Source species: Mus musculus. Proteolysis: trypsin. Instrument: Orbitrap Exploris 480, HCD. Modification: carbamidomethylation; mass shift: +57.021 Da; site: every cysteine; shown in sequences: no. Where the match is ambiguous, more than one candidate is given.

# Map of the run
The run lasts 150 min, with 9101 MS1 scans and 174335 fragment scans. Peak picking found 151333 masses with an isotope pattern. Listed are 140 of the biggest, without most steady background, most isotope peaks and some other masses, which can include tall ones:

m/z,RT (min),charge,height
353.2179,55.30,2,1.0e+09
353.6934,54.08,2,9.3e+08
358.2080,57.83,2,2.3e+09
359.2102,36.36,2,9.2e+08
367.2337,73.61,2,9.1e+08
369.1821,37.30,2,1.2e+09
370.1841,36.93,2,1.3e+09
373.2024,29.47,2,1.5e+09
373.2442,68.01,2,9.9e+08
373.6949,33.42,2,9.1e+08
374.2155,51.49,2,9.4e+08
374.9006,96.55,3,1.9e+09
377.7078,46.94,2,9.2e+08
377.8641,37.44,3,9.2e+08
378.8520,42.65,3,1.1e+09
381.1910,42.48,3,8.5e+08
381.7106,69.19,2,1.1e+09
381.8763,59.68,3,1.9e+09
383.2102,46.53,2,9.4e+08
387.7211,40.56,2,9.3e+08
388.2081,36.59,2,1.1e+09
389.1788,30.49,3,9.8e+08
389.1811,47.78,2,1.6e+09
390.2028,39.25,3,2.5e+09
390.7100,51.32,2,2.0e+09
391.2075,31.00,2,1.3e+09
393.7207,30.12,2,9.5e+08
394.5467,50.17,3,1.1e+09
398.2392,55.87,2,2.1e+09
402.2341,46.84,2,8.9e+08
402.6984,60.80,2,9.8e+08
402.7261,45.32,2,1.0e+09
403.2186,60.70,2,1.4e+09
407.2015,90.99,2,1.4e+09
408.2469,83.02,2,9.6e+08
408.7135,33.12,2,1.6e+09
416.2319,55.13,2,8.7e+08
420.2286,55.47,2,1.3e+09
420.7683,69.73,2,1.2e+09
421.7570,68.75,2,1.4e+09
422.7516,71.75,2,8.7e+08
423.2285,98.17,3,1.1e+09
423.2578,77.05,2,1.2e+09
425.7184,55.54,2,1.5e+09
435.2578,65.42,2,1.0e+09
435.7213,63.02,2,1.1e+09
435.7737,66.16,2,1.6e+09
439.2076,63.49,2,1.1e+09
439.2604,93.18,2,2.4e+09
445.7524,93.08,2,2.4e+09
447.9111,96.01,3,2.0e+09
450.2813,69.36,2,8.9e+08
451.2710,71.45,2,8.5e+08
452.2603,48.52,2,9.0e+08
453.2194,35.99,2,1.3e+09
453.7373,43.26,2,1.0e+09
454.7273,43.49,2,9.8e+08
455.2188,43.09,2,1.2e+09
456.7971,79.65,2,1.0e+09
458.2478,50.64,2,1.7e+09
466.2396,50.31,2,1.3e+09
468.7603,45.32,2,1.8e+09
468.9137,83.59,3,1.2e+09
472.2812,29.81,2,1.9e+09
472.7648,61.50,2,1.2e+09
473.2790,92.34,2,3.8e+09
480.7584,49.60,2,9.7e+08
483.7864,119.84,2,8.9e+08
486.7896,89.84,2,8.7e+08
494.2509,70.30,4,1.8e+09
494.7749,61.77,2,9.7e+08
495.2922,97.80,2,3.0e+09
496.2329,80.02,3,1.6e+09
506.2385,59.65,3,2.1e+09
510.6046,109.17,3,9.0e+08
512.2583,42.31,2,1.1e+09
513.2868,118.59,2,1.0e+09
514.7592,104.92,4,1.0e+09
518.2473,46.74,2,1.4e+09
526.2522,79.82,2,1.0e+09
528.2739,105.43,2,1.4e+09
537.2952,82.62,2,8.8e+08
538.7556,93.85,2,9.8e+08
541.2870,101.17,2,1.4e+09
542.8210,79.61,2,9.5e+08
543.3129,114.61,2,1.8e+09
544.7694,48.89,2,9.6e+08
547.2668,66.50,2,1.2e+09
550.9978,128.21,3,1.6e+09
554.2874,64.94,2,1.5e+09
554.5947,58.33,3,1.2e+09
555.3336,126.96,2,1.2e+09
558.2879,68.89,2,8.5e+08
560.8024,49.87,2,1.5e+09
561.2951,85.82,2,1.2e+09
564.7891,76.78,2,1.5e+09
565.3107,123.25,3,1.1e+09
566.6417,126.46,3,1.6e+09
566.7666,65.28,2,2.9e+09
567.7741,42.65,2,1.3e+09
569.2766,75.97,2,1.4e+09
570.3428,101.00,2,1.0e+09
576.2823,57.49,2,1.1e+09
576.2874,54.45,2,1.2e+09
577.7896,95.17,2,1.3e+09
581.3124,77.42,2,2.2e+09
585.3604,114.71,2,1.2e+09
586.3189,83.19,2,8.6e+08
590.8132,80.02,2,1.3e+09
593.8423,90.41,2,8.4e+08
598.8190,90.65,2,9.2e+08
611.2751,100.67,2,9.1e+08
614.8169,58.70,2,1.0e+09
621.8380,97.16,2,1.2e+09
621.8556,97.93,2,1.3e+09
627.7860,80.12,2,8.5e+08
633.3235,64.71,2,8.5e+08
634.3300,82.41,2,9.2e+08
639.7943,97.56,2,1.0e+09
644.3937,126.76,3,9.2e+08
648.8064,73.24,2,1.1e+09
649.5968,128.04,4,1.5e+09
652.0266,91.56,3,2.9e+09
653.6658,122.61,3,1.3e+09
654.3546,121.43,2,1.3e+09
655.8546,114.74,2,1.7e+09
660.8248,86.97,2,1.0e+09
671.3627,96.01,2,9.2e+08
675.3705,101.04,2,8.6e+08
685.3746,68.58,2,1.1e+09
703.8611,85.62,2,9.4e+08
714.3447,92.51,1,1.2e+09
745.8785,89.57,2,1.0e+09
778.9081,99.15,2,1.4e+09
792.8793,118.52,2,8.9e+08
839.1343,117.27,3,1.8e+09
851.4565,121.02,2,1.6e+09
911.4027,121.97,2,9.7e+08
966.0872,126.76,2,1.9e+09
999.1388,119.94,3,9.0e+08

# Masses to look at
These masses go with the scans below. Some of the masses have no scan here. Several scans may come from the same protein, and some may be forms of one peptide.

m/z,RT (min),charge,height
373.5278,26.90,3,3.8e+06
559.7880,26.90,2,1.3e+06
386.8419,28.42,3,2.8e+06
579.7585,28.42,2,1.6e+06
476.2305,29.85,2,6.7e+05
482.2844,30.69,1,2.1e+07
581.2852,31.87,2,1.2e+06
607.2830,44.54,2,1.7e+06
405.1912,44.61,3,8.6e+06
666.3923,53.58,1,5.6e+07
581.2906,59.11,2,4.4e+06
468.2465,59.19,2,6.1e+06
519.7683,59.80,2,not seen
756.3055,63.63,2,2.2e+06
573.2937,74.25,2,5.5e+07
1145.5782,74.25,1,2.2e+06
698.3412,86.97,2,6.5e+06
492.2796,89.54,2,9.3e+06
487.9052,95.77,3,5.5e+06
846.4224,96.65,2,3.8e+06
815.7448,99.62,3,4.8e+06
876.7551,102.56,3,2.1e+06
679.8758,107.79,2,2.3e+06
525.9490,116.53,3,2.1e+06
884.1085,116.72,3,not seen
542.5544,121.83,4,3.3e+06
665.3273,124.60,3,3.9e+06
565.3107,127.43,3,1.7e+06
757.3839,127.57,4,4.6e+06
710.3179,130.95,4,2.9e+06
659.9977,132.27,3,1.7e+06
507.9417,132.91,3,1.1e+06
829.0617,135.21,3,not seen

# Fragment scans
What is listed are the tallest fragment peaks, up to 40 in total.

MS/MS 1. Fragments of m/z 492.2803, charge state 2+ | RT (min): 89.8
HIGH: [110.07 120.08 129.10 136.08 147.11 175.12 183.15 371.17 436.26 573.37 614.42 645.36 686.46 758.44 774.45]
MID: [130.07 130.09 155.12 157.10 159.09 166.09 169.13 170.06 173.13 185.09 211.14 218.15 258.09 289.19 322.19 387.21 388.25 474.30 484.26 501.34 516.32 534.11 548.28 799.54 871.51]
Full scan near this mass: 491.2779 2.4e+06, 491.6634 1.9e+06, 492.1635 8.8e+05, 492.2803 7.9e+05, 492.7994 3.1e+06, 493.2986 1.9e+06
Plausible peptides:
#1 AGPLEVLER - very likely, 90%
From: Phostensin (Ppp1r18, Q8BQ30)
Fragment assignments: 175.12 [y1] | 516.32 [y4] | 645.36 [y5] | 758.44 [y6]
Likely co-fragmented peptide: IPCLIVAAK, charge 2, m/z 492.80; its peaks: 147.11 [y1] | 211.14 [b2] | 218.15 [y2] | 289.19 [y3] | 371.17 [b3] | 388.25 [y4] | 484.26 [b4] | 501.34 [y5] | 614.42 [y6] | 774.45 [y7] | 871.51 [y8]

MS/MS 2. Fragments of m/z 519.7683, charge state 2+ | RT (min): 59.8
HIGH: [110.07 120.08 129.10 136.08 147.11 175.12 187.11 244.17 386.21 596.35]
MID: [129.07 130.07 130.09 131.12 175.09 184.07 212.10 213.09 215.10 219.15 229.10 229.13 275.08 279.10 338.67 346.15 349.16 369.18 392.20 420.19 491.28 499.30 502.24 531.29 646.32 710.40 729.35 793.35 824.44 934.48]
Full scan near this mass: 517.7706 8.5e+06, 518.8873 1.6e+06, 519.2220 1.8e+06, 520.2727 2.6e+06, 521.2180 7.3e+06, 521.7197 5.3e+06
Plausible peptides:
#1 DVNNPLPNR - near certain, 99%
From: N-acetylgalactosaminyltransferase 7 (Galnt7, Q80VA0)
Fragment assignments: 175.12 [y1] | 386.21 [y3] | 499.30 [y4] | 596.35 [y5] | 710.40 [y6] | 824.44 [y7] | 215.10 [b2] | 187.11 [a2]

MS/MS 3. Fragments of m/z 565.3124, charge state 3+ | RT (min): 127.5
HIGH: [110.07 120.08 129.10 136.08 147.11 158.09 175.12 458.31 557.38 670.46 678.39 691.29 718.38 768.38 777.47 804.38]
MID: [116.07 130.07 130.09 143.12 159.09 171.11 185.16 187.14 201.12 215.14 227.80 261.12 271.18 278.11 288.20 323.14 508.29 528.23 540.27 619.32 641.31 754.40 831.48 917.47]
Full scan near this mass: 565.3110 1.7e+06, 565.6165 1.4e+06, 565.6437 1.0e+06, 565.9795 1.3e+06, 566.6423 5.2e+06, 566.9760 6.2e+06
Plausible peptides:
#1 YPTAEEILVLGGYLR - near certain, 99%
From: Phostensin (Ppp1r18, Q8BQ30)
Fragment assignments: 175.12 [y1] | 288.20 [y2] | 508.29 [y4] | 678.39 [y6] | 777.47 [y7] | 261.12 [b2] | 691.29 [b6] | 804.38 [b7] | 917.47 [b8] | 158.09 [y1-17] | 271.18 [y2-17] | 278.11 [internal GGY] | 528.23 [internal PTAEE] | 136.08 [imm(Y)]

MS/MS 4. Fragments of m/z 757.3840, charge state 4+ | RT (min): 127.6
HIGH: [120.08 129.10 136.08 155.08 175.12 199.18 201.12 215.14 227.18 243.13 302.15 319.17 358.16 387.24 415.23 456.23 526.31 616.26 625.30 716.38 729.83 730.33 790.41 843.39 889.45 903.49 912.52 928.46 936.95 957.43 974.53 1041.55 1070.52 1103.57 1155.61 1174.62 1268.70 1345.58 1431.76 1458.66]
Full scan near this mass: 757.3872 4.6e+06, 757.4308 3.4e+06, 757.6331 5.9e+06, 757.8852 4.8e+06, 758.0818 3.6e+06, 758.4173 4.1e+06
Plausible peptides:
#1 LKGIEEEEILPGFILCDLNNLCHSGR - very likely, 90%
From: Eukaryotic peptide chain release factor GTP-binding subunit ERF3A (Gspt1, Q8R050)
Fragment assignments: 175.12 [y1] | 319.17 [y3] | 456.23 [y4] | 616.26 [y5] | 843.39 [y7] | 957.43 [y8] | 1070.52 [y9] | 1345.58 [y11] | 1458.66 [y12] | 729.83 [y12^2+] | 936.95 [y16^2+] | 928.46 [b8] | 1041.55 [b9] | 302.15 [y3-17] | 415.23 [internal LPGF] | 120.08 [imm(F)] | 730.33 [y12^2+ M+1]
Likely co-fragmented peptide: LEDLASLVYLNESSVLHTLR, charge 3, m/z 758.08; its peaks: 243.13 [b2] | 358.16 [b3] | 526.31 [y4] | 912.52 [y8] | 1155.61 [y10] | 1268.70 [y11] | 1431.76 [y12]

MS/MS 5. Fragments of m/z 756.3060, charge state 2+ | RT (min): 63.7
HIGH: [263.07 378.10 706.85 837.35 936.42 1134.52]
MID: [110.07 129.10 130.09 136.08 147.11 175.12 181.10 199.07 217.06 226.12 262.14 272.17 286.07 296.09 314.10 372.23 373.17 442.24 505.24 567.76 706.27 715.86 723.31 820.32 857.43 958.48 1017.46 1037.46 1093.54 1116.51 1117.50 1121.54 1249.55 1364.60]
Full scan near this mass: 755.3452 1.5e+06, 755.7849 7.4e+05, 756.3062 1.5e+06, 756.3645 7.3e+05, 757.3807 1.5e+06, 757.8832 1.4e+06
Plausible peptides:
#1 M[Oxidation]DDPTVNW[Dioxidation]SNER - very likely, 90%
From: Eukaryotic peptide chain release factor GTP-binding subunit ERF3A (Gspt1, Q8R050)
Fragment assignments: 175.12 [y1] | 505.24 [y4] | 723.31 [y5] | 837.35 [y6] | 936.42 [y7] | 1037.46 [y8] | 1134.52 [y9] | 567.76 [y9^2+] | 1249.55 [y10] | 263.07 [b2] | 378.10 [b3] | 820.32 [y6-17] | 1116.51 [y9-18] | 1117.50 [y9-17] | 199.07 [b2-64] | 314.10 [b3-64]

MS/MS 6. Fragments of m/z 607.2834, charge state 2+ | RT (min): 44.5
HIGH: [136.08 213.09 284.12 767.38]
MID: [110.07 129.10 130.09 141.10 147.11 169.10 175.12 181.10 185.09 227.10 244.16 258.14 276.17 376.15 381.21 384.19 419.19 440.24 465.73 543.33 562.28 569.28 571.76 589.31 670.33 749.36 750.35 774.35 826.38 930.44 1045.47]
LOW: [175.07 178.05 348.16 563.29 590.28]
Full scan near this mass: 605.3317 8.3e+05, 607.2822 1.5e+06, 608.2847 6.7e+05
Plausible peptides:
#1 APDYPTEGAHR - near certain, 99%
From: NIF3-like protein 1 (Nif3l1, Q9EQ80)
Fragment assignments: 175.12 [y1] | 440.24 [y4] | 569.28 [y5] | 670.33 [y6] | 767.38 [y7] | 384.19 [y7^2+] | 930.44 [y8] | 465.73 [y8^2+] | 1045.47 [y9] | 571.76 [y10^2+] | 169.10 [b2] | 284.12 [b3] | 749.36 [y7-18] | 750.35 [y7-17] | 141.10 [a2] | 185.09 [internal PD-28] | 213.09 [internal PD] | 376.15 [internal PDY] | 110.07 [imm(H)] | 136.08 [imm(Y)]

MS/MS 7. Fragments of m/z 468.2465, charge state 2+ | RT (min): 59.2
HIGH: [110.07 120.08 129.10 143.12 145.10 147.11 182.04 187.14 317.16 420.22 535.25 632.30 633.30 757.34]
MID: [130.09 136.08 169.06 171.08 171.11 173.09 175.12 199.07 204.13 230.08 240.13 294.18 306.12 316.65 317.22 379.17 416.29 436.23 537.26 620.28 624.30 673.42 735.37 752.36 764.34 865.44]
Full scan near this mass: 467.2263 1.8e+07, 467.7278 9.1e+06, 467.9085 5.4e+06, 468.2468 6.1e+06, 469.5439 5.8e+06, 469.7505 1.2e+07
Plausible peptides:
#1 DM[Oxidation]GTVVLGK - very likely, 90%
From: Eukaryotic peptide chain release factor GTP-binding subunit ERF3A (Gspt1, Q8R050) (or a close relative)
Fragment assignments: 147.11 [y1] | 204.13 [y2] | 317.22 [y3] | 416.29 [y4] | 673.42 [y7] | 129.10 [y1-18] | 130.09 [y1-17] | 199.07 [b2-64]

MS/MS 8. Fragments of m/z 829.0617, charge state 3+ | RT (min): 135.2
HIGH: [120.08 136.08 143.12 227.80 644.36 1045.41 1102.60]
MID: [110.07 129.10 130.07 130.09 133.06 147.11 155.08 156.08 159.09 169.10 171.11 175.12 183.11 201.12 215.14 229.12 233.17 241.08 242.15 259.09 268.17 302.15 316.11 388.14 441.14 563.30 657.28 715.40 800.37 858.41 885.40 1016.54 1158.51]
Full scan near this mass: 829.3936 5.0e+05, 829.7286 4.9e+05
Plausible peptides:
#1 GIEEEEILPGFILCDLNNLCH - very likely, 90%
From: Eukaryotic peptide chain release factor GTP-binding subunit ERF3A (Gspt1, Q8R050)
Fragment assignments: 156.08 [y1] | 316.11 [y2] | 657.28 [y5] | 885.40 [y7] | 1045.41 [y8] | 1158.51 [y9] | 171.11 [b2] | 800.37 [b7] | 143.12 [a2] | 268.17 [internal LPG] | 302.15 [internal PGF] | 388.14 [internal EEE] | 110.07 [imm(H)] | 120.08 [imm(F)]

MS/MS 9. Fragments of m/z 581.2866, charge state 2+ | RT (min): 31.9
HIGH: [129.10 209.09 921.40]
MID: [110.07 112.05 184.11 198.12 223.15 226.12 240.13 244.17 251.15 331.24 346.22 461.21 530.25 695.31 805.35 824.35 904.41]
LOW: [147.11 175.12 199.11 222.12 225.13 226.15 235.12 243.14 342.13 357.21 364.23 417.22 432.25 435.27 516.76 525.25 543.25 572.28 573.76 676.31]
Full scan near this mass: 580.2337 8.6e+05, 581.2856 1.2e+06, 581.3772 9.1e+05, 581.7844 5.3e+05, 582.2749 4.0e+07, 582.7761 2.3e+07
Plausible peptides:
#1 EKVEEDTSPK - near certain, 99%
From: Chromatin assembly factor 1 subunit A (Chaf1a, Q9QWF0)
Fragment assignments: 147.11 [y1] | 244.17 [y2] | 432.25 [y4] | 676.31 [y6] | 805.35 [y7] | 904.41 [y8] | 516.76 [y9^2+] | 357.21 [b3] | 129.10 [y1-18] | 226.15 [y2-18] | 530.25 [y5-17] | 240.13 [b2-18] | 572.28 [precursor-18^2+]

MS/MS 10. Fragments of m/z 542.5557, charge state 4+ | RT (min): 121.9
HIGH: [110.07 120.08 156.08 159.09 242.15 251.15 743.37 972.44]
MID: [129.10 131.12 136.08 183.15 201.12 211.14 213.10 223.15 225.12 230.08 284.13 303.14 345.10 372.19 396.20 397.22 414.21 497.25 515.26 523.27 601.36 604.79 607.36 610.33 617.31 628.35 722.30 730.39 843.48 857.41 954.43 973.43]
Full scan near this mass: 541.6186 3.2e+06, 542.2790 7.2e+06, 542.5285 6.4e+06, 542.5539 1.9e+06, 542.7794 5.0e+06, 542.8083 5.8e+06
Plausible peptides: no reliable match

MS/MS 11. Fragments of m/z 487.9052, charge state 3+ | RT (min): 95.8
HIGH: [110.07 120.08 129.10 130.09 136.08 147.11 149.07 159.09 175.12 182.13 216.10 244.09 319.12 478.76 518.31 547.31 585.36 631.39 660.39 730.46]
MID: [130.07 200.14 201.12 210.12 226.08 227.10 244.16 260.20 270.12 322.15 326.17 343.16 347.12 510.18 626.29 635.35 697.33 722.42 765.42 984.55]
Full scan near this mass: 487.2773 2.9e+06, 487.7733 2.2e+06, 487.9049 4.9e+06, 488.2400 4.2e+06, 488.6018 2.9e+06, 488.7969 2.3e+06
Plausible peptides:
#1 MCWYVHPEVLK - near certain, 99%
From: Chromatin assembly factor 1 subunit A (Chaf1a, Q9QWF0)
Fragment assignments: 147.11 [y1] | 260.20 [y2] | 585.36 [y5] | 722.42 [y6] | 984.55 [y8] | 129.10 [y1-18] | 130.09 [y1-17] | 326.17 [internal PEV] | 510.18 [internal CWY] | 110.07 [imm(H)] | 136.08 [imm(Y)] | 159.09 [imm(W)]
Likely co-fragmented peptide: NEVIPFVR, charge 2, m/z 487.28; its peaks: 175.12 [y1] | 244.09 [b2] | 343.16 [b3] | 518.31 [y4] | 631.39 [y5] | 730.46 [y6]

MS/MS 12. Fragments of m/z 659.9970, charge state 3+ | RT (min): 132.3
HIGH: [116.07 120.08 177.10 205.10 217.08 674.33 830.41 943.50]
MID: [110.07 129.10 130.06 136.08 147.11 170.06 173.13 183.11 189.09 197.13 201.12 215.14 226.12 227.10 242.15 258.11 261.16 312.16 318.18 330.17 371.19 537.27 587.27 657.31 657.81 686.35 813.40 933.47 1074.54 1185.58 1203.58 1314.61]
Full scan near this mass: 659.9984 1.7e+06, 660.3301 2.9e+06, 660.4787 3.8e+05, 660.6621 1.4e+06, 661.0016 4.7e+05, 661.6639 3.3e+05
Plausible peptides:
#1 GFLSELQEMLGVHFENK - near certain, 99%
From: NIF3-like protein 1 (Nif3l1, Q9EQ80)
Fragment assignments: 147.11 [y1] | 261.16 [y2] | 537.27 [y4] | 674.33 [y5] | 830.41 [y7] | 943.50 [y8] | 1074.54 [y9] | 1203.58 [y10] | 205.10 [b2] | 318.18 [b3] | 129.10 [y1-18] | 1185.58 [y10-18] | 1314.61 [y11-17] | 657.81 [y11-17^2+] | 177.10 [a2] | 173.13 [internal LS-28] | 183.11 [internal LS-18] | 189.09 [internal SE-28] | 201.12 [internal LS] | 217.08 [internal SE] | 242.15 [internal LQ] | 258.11 [internal QE] | 312.16 [internal LSE-18] | 330.17 [internal LSE] | 371.19 [internal ELQ] | 110.07 [imm(H)] | 120.08 [imm(F)]

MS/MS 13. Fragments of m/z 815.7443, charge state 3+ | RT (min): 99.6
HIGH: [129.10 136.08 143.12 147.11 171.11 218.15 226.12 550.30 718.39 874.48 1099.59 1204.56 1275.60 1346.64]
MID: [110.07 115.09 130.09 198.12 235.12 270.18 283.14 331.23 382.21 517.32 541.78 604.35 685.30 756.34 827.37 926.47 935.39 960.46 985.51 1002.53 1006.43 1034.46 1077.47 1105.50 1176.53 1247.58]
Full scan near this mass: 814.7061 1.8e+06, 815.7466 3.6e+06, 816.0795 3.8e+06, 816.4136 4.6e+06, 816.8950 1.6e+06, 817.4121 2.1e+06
Plausible peptides:
#1 VAVYSPHTAYDAAPQGVNSWLAK - near certain, 99%
From: NIF3-like protein 1 (Nif3l1, Q9EQ80)
Fragment assignments: 147.11 [y1] | 218.15 [y2] | 331.23 [y3] | 604.35 [y5] | 718.39 [y6] | 874.48 [y8] | 1002.53 [y9] | 1099.59 [y10] | 550.30 [y10^2+] | 171.11 [b2] | 270.18 [b3] | 926.47 [b9] | 1204.56 [b11] | 1275.60 [b12] | 1346.64 [b13] | 129.10 [y1-18] | 130.09 [y1-17] | 985.51 [y9-17] | 541.78 [y10-17^2+] | 143.12 [a2] | 198.12 [internal PQ-28] | 226.12 [internal PQ] | 235.12 [internal PH] | 283.14 [internal PQG] | 382.21 [internal PQGV] | 685.30 [internal PHTAYD] | 110.07 [imm(H)] | 136.08 [imm(Y)]

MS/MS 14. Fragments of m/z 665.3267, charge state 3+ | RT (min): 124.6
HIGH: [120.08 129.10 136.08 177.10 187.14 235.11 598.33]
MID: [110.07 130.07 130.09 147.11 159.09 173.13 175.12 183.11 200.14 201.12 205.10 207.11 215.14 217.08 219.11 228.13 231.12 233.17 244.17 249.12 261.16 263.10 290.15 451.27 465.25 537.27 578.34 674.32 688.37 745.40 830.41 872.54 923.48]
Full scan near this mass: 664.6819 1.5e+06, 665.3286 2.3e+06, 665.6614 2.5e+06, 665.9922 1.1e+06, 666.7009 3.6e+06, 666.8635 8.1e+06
Against scan 12, this peptide measures about 15.99 Da heavier. The peaks in common include scan 12's b2, y1, y2, y4, y5 and y7.
Plausible peptides:
#1 GFLSELQEM[Oxidation]LGVHFENK - very likely, 90%
From: NIF3-like protein 1 (Nif3l1, Q9EQ80)
Fragment assignments: 147.11 [y1] | 261.16 [y2] | 537.27 [y4] | 674.32 [y5] | 830.41 [y7] | 205.10 [b2] | 129.10 [y1-18] | 130.09 [y1-17] | 177.10 [a2] | 110.07 [imm(H)] | 120.08 [imm(F)]

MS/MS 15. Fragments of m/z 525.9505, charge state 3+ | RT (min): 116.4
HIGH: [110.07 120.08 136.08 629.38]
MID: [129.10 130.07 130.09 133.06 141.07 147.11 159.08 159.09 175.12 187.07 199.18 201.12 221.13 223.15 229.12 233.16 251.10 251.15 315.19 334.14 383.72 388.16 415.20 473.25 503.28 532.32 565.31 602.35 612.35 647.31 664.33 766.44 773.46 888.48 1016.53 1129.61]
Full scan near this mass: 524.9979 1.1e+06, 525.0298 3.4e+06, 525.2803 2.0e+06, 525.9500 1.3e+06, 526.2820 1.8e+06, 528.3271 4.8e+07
Plausible peptides:
#1 ADFILSYHPPIFR - near certain, 99%
From: NIF3-like protein 1 (Nif3l1, Q9EQ80)
Fragment assignments: 175.12 [y1] | 532.32 [y4] | 629.38 [y5] | 315.19 [y5^2+] | 766.44 [y6] | 383.72 [y6^2+] | 1016.53 [y8] | 1129.61 [y9] | 565.31 [y9^2+] | 187.07 [b2] | 334.14 [b3] | 612.35 [y5-17] | 159.08 [a2] | 201.12 [internal LS] | 251.10 [internal SY] | 388.16 [internal SYH] | 110.07 [imm(H)] | 120.08 [imm(F)] | 136.08 [imm(Y)]

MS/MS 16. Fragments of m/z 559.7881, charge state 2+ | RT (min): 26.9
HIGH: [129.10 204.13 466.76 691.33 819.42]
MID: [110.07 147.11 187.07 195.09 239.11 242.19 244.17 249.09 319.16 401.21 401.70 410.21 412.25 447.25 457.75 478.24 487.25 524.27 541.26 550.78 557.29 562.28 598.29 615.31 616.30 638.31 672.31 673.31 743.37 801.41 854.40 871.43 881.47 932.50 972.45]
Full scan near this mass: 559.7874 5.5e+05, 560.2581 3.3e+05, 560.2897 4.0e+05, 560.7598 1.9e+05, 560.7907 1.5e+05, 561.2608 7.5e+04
Plausible peptides:
#1 ADIKEDKDGK - near certain, 99%
From: Myelin expression factor 2 (Myef2, Q8C854)
Fragment assignments: 147.11 [y1] | 204.13 [y2] | 319.16 [y3] | 447.25 [y4] | 562.28 [y5] | 691.33 [y6] | 819.42 [y7] | 410.21 [y7^2+] | 932.50 [y8] | 466.76 [y8^2+] | 524.27 [y9^2+] | 187.07 [b2] | 557.29 [b5] | 672.31 [b6] | 972.45 [b9] | 129.10 [y1-18] | 673.31 [y6-18] | 801.41 [y7-18] | 401.21 [y7-18^2+] | 401.70 [y7-17^2+] | 457.75 [y8-18^2+] | 550.78 [precursor-18^2+] | 242.19 [internal IK]

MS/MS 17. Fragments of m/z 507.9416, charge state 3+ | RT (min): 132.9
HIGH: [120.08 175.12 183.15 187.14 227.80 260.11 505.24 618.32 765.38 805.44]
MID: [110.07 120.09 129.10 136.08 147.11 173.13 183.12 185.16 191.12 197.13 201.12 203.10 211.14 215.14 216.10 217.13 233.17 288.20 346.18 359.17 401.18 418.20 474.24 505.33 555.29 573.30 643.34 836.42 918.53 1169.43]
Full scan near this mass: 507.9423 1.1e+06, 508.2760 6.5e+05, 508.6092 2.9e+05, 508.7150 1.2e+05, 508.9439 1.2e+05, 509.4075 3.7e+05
Plausible peptides:
#1 TLMQVLAFLSQDR - near certain, 99%
From: NIF3-like protein 1 (Nif3l1, Q9EQ80)
Fragment assignments: 175.12 [y1] | 418.20 [y3] | 505.24 [y4] | 618.32 [y5] | 765.38 [y6] | 836.42 [y7] | 215.14 [b2] | 346.18 [b3] | 474.24 [b4] | 573.30 [b5] | 401.18 [y3-17] | 197.13 [b2-18] | 555.29 [b5-18] | 187.14 [a2] | 173.13 [internal LS-28] | 201.12 [internal LS] | 216.10 [internal SQ] | 260.11 [internal MQ] | 120.08 [imm(F)]

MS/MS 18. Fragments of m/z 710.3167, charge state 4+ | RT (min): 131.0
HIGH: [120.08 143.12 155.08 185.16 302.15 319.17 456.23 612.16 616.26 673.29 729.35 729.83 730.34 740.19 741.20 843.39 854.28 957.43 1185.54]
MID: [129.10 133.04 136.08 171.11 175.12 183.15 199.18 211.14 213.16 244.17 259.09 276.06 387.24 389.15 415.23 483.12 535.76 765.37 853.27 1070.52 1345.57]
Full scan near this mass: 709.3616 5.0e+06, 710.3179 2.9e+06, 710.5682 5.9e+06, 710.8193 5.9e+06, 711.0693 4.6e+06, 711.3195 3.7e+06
Relative to scan 4, this peptide measures about 188.27 Da lighter. The peaks in common include that scan's y3, y4, y5, y7, y8, y9, y11 and y12^2+. Moved by the same mass: scan 4's b8 to 740.19 (b6 here), b9 to 853.27 (b7 here).
Plausible peptides:
#1 GIEEEEILPGFILCDLNNLCHSGR, carrying an iron(III) ion in place of three protons (+52.911 Da) at an undetermined site - very likely, 90%
From: Eukaryotic peptide chain release factor GTP-binding subunit ERF3A (Gspt1, Q8R050)
Fragment assignments: 175.12 [y1] | 319.17 [y3] | 456.23 [y4] | 616.26 [y5] | 729.35 [y6] | 843.39 [y7] | 957.43 [y8] | 1070.52 [y9] | 535.76 [y9^2+] | 1185.54 [y10] | 1345.57 [y11] | 673.29 [y11^2+] | 729.83 [y12^2+] | 171.11 [b2] | 740.19 [b6] | 853.27 [b7] | 302.15 [y3-17] | 143.12 [a2] | 155.08 [internal PG] | 183.15 [internal LP-28] | 211.14 [internal LP] | 259.09 [internal EE] | 276.06 [internal CD] | 389.15 [internal LCD] | 415.23 [internal LPGF] | 120.08 [imm(F)] | 133.04 [imm(C(cam))] | 730.34 [y12^2+ M+1]

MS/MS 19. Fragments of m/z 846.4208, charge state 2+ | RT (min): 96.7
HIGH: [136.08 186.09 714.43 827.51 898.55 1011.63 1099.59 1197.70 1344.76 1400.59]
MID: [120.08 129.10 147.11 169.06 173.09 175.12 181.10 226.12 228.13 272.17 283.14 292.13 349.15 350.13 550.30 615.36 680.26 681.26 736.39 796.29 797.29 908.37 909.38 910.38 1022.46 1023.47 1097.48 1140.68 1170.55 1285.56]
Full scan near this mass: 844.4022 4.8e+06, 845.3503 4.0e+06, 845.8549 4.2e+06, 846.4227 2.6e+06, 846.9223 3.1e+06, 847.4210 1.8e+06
Compared with scan 13, the neutral mass is about 753.38 Da lighter. The peaks in common include scan 13's y1, y10 and y10^2+.
Plausible peptides:
#1 TAYDAAPQGVNSWLAK - toss-up, 60%
From: NIF3-like protein 1 (Nif3l1, Q9EQ80), if the peptide is right
Fragment assignments: 147.11 [y1] | 1099.59 [y10] | 550.30 [y10^2+] | 173.09 [b2] | 129.10 [y1-18] | 136.08 [imm(Y)]

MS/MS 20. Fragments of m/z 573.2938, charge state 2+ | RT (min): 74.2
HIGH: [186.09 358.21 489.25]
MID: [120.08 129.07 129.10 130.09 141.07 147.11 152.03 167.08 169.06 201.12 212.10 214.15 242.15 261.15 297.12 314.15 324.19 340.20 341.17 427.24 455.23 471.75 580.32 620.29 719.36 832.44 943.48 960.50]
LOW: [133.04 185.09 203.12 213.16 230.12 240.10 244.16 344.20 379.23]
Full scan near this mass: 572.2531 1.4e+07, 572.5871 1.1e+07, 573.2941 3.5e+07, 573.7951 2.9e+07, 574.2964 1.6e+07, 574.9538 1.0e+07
Plausible peptides:
#1 GQQLVMMPNK - near certain, 99%
From: Eukaryotic peptide chain release factor GTP-binding subunit ERF3A (Gspt1, Q8R050) (or a close relative)
Fragment assignments: 147.11 [y1] | 261.15 [y2] | 358.21 [y3] | 489.25 [y4] | 620.29 [y5] | 719.36 [y6] | 832.44 [y7] | 960.50 [y8] | 186.09 [b2] | 314.15 [b3] | 129.10 [y1-18] | 130.09 [y1-17] | 340.20 [y3-18] | 943.48 [y8-17] | 169.06 [b2-17] | 297.12 [b3-17] | 212.10 [internal PN] | 213.16 [internal LV] | 214.15 [internal QL-28] | 242.15 [internal QL] | 344.20 [internal LVM]

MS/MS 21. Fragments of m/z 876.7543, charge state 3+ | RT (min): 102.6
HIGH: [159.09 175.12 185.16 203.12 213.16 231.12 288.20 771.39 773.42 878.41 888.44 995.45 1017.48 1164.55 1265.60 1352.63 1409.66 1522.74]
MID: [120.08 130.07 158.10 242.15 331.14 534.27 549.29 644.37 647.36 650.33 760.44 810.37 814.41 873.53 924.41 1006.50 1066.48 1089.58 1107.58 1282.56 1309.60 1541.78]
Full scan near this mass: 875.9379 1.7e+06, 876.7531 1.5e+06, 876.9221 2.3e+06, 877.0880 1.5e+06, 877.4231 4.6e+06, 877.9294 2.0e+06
Plausible peptides:
#1 VLQPVHVGCVWASEAANCTSSDLK - very likely, 90%
From: Chromatin assembly factor 1 subunit A (Chaf1a, Q9QWF0)
Fragment assignments: 549.29 [y5] | 810.37 [y7] | 924.41 [y8] | 995.45 [y9] | 1066.48 [y10] | 1282.56 [y12] | 213.16 [b2] | 1089.58 [b10] | 185.16 [a2] | 159.09 [imm(W)]
Likely co-fragmented peptide: MVLGSTFEDEQEVIR, charge 2, m/z 876.93; its peaks: 175.12 [y1] | 231.12 [b2] | 288.20 [y2] | 644.37 [y5] | 773.42 [y6] | 888.44 [y7] | 1017.48 [y8] | 1164.55 [y9] | 1265.60 [y10] | 1352.63 [y11] | 1409.66 [y12] | 1522.74 [y13]

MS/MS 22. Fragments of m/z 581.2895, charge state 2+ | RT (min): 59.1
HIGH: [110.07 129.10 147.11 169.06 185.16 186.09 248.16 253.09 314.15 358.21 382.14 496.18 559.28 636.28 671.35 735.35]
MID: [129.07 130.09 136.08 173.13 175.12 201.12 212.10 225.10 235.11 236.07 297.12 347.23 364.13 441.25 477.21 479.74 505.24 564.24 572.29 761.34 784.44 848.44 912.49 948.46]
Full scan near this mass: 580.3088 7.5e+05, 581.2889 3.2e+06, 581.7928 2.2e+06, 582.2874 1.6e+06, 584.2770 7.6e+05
Compared with scan 20, the neutral mass is about 15.99 Da heavier. Shared peaks include that scan's b2, b3, y1 and y3. Shifted by that mass: scan 20's y4 to 505.24, y5 to 636.28, y6 to 735.35, y7 to 848.44.
Plausible peptides:
#1 GQQLVMM[Oxidation]PNK - very likely, 95%
From: Eukaryotic peptide chain release factor GTP-binding subunit ERF3A (Gspt1, Q8R050) (or a close relative)
Fragment assignments: 147.11 [y1] | 358.21 [y3] | 505.24 [y4] | 636.28 [y5] | 735.35 [y6] | 848.44 [y7] | 186.09 [b2] | 314.15 [b3] | 129.10 [y1-18] | 130.09 [y1-17] | 441.25 [y4-64] | 671.35 [y6-64] | 784.44 [y7-64] | 912.49 [y8-64] | 169.06 [b2-17] | 297.12 [b3-17] | 572.29 [precursor-18^2+]

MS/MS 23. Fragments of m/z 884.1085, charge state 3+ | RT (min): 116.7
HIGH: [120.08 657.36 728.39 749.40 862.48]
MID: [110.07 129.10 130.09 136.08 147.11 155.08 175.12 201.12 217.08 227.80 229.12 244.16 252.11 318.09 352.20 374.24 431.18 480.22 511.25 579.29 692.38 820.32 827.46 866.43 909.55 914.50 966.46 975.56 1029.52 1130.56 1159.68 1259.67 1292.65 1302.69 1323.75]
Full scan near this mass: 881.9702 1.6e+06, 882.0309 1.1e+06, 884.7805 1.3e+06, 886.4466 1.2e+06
Plausible peptides:
#1 HNVEVLGILSDDVETDSVAPGENLK - near certain, 99%
From: Eukaryotic peptide chain release factor GTP-binding subunit ERF3A (Gspt1, Q8R050)
Fragment assignments: 147.11 [y1] | 374.24 [y3] | 657.36 [y6] | 728.39 [y7] | 827.46 [y8] | 914.50 [y9] | 1029.52 [y10] | 1130.56 [y11] | 252.11 [b2] | 480.22 [b4] | 579.29 [b5] | 692.38 [b6] | 749.40 [b7] | 862.48 [b8] | 975.56 [b9] | 1292.65 [b12] | 129.10 [y1-18] | 130.09 [y1-17] | 155.08 [internal PG] | 201.12 [internal LS] | 217.08 [internal TD] | 229.12 [internal VE] | 318.09 [internal SDD] | 431.18 [internal LSDD] | 511.25 [internal PGENL] | 110.07 [imm(H)]

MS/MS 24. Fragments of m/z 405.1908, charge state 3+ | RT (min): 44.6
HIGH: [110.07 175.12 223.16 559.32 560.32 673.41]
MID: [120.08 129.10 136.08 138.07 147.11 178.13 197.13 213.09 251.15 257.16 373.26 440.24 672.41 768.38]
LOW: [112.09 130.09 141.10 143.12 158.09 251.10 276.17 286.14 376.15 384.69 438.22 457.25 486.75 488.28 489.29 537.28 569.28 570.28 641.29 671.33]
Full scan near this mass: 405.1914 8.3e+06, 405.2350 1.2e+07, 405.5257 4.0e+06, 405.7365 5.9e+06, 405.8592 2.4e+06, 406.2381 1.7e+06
The same neutral mass as scan 6, at another charge and at about the same time. The peaks in common include that scan's y1, y4 and y5.
Plausible peptides:
#1 APDYPTEGAHR - very likely, 90%
From: NIF3-like protein 1 (Nif3l1, Q9EQ80)
Fragment assignments: 175.12 [y1] | 440.24 [y4] | 569.28 [y5] | 158.09 [y1-17] | 141.10 [a2] | 376.15 [internal PDY] | 110.07 [imm(H)] | 112.09 [imm(R-17)] | 136.08 [imm(Y)]

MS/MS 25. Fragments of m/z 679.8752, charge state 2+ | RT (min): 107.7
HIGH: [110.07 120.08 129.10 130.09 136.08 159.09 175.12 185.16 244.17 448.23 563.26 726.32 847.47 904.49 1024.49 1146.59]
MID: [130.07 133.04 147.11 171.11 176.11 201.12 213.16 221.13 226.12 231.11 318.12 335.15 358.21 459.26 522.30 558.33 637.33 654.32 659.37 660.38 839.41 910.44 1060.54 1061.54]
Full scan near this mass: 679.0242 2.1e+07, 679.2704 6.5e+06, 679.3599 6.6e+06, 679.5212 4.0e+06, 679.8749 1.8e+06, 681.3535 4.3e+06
Plausible peptides:
#1 LVGGQGPIDSFLR - near certain, 99%
From: Chromatin assembly factor 1 subunit A (Chaf1a, Q9QWF0)
Fragment assignments: 175.12 [y1] | 522.30 [y4] | 637.33 [y5] | 847.47 [y7] | 904.49 [y8] | 1146.59 [y11] | 213.16 [b2] | 185.16 [a2] | 120.08 [imm(F)]

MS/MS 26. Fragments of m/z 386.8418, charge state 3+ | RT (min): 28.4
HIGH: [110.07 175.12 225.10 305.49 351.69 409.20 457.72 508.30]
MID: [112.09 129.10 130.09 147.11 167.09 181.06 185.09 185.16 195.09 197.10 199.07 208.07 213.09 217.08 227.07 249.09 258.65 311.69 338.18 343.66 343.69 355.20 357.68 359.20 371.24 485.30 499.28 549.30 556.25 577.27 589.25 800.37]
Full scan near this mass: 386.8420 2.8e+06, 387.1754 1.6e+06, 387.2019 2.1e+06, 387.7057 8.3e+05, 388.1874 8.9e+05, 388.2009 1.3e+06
Plausible peptides:
#1 EDPDGENARR - near certain, 99%
From: Myelin expression factor 2 (Myef2, Q8C854)
Fragment assignments: 175.12 [y1] | 258.65 [y4^2+] | 351.69 [y6^2+] | 409.20 [y7^2+] | 457.72 [y8^2+] | 305.49 [y8^3+] | 499.28 [y4-17] | 800.37 [y7-17] | 227.07 [b2-18] | 217.08 [a2] | 185.09 [internal DP-28] | 213.09 [internal DP] | 112.09 [imm(R-17)]

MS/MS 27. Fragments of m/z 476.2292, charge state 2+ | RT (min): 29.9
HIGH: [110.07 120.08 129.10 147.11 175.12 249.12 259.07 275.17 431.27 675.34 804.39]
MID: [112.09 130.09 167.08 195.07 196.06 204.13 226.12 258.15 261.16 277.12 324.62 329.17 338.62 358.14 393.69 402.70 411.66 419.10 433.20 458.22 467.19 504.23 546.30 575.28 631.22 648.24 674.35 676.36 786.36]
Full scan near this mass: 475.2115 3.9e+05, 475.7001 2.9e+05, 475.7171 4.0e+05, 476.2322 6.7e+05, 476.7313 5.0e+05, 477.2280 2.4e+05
Plausible peptides:
#1 FEEDKQR - near certain, 99%
From: Ribosomal RNA-processing protein 7 homolog A (Rrp7a, Q9D1C9)
Fragment assignments: 175.12 [y1] | 431.27 [y3] | 546.30 [y4] | 675.34 [y5] | 804.39 [y6] | 402.70 [y6^2+] | 277.12 [b2] | 329.17 [y5-18^2+] | 393.69 [y6-18^2+] | 249.12 [a2] | 112.09 [imm(R-17)] | 120.08 [imm(F)]

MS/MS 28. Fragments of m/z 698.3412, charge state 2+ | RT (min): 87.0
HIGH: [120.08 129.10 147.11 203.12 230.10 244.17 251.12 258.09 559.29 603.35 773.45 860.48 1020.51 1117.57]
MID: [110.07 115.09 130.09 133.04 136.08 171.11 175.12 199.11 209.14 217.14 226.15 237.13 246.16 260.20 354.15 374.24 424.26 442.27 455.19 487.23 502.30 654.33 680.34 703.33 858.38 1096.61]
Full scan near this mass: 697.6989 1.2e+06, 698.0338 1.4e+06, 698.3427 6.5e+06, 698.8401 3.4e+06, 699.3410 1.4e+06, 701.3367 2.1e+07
Plausible peptides:
#1 FMPCSGLTGANLK - very likely, 95%
From: Eukaryotic peptide chain release factor GTP-binding subunit ERF3A (Gspt1, Q8R050) (or a close relative)
Fragment assignments: 147.11 [y1] | 260.20 [y2] | 374.24 [y3] | 502.30 [y5] | 603.35 [y6] | 773.45 [y8] | 860.48 [y9] | 1020.51 [y10] | 1117.57 [y11] | 559.29 [y11^2+] | 129.10 [y1-18] | 130.09 [y1-17] | 251.12 [a2] | 171.11 [internal GL] | 230.10 [internal PC-28] | 258.09 [internal PC] | 120.08 [imm(F)] | 133.04 [imm(C(cam))]

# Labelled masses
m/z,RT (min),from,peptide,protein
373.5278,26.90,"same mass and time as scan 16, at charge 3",ADIKEDKDGK,Myef2
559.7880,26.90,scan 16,ADIKEDKDGK,Myef2
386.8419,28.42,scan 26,EDPDGENARR,Myef2
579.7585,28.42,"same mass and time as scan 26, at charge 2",EDPDGENARR,Myef2
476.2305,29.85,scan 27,FEEDKQR,Rrp7a
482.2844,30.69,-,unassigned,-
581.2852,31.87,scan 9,EKVEEDTSPK,Chaf1a
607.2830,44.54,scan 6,APDYPTEGAHR,Nif3l1
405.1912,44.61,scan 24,APDYPTEGAHR,Nif3l1
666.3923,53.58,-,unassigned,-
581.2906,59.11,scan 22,GQQLVMM[Oxidation]PNK,Gspt1 (or a close relative)
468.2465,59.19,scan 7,DM[Oxidation]GTVVLGK,Gspt1 (or a close relative)
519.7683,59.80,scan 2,DVNNPLPNR,Galnt7
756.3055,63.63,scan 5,M[Oxidation]DDPTVNW[Dioxidation]SNER,Gspt1
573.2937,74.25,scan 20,GQQLVMMPNK,Gspt1 (or a close relative)
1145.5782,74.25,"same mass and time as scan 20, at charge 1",GQQLVMMPNK,Gspt1 (or a close relative)
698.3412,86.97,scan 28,FMPCSGLTGANLK,Gspt1 (or a close relative)
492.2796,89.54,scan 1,AGPLEVLER,Ppp1r18
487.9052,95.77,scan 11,MCWYVHPEVLK,Chaf1a
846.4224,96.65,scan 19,TAYDAAPQGVNSWLAK (uncertain),"Nif3l1, if the peptide is right"
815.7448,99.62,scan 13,VAVYSPHTAYDAAPQGVNSWLAK,Nif3l1
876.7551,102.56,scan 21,VLQPVHVGCVWASEAANCTSSDLK,Chaf1a
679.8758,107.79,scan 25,LVGGQGPIDSFLR,Chaf1a
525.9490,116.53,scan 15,ADFILSYHPPIFR,Nif3l1
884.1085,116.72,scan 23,HNVEVLGILSDDVETDSVAPGENLK,Gspt1
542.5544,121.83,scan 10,unassigned,-
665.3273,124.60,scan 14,GFLSELQEM[Oxidation]LGVHFENK,Nif3l1
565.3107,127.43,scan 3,YPTAEEILVLGGYLR,Ppp1r18
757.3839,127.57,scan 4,LKGIEEEEILPGFILCDLNNLCHSGR,Gspt1
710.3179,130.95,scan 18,GIEEEEILPGFILCDLNNLCHSGR with an iron(III) ion in place of three protons (+52.911 Da); the site is not settled,Gspt1
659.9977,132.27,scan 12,GFLSELQEMLGVHFENK,Nif3l1
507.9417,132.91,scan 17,TLMQVLAFLSQDR,Nif3l1
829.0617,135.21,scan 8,GIEEEEILPGFILCDLNNLCH,Gspt1

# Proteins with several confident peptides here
- Scans 1 and 3: 2 peptides of Phostensin (Ppp1r18, Q8BQ30). These scans cover residues 115-123 and 486-500 of its 594 residues.
- Scans 4, 5, 7, 8, 18, 20, 22, 23 and 28: 8 peptides of Eukaryotic peptide chain release factor GTP-binding subunit ERF3A (Gspt1, Q8R050). These scans cover residues 359-370, 395-407, 449-457, 466-500 and 503-528 of its 636 residues. 3 of the peptides could also come from a close relative.
- Scans 6, 12, 13, 14, 15, 17 and 24: 5 peptides of NIF3-like protein 1 (Nif3l1, Q9EQ80). These scans cover residues 85-97, 120-142, 157-167, 216-228 and 344-360 of its 376 residues. Scan 19 may belong here too.
- Scans 9, 11, 21 and 25: 4 peptides of Chromatin assembly factor 1 subunit A (Chaf1a, Q9QWF0). These scans cover residues 44-53, 86-98, 659-682 and 789-799 of its 911 residues.
- Scans 16 and 26: 2 peptides of Myelin expression factor 2 (Myef2, Q8C854). These scans cover residues 166-175 and 253-262 of its 591 residues.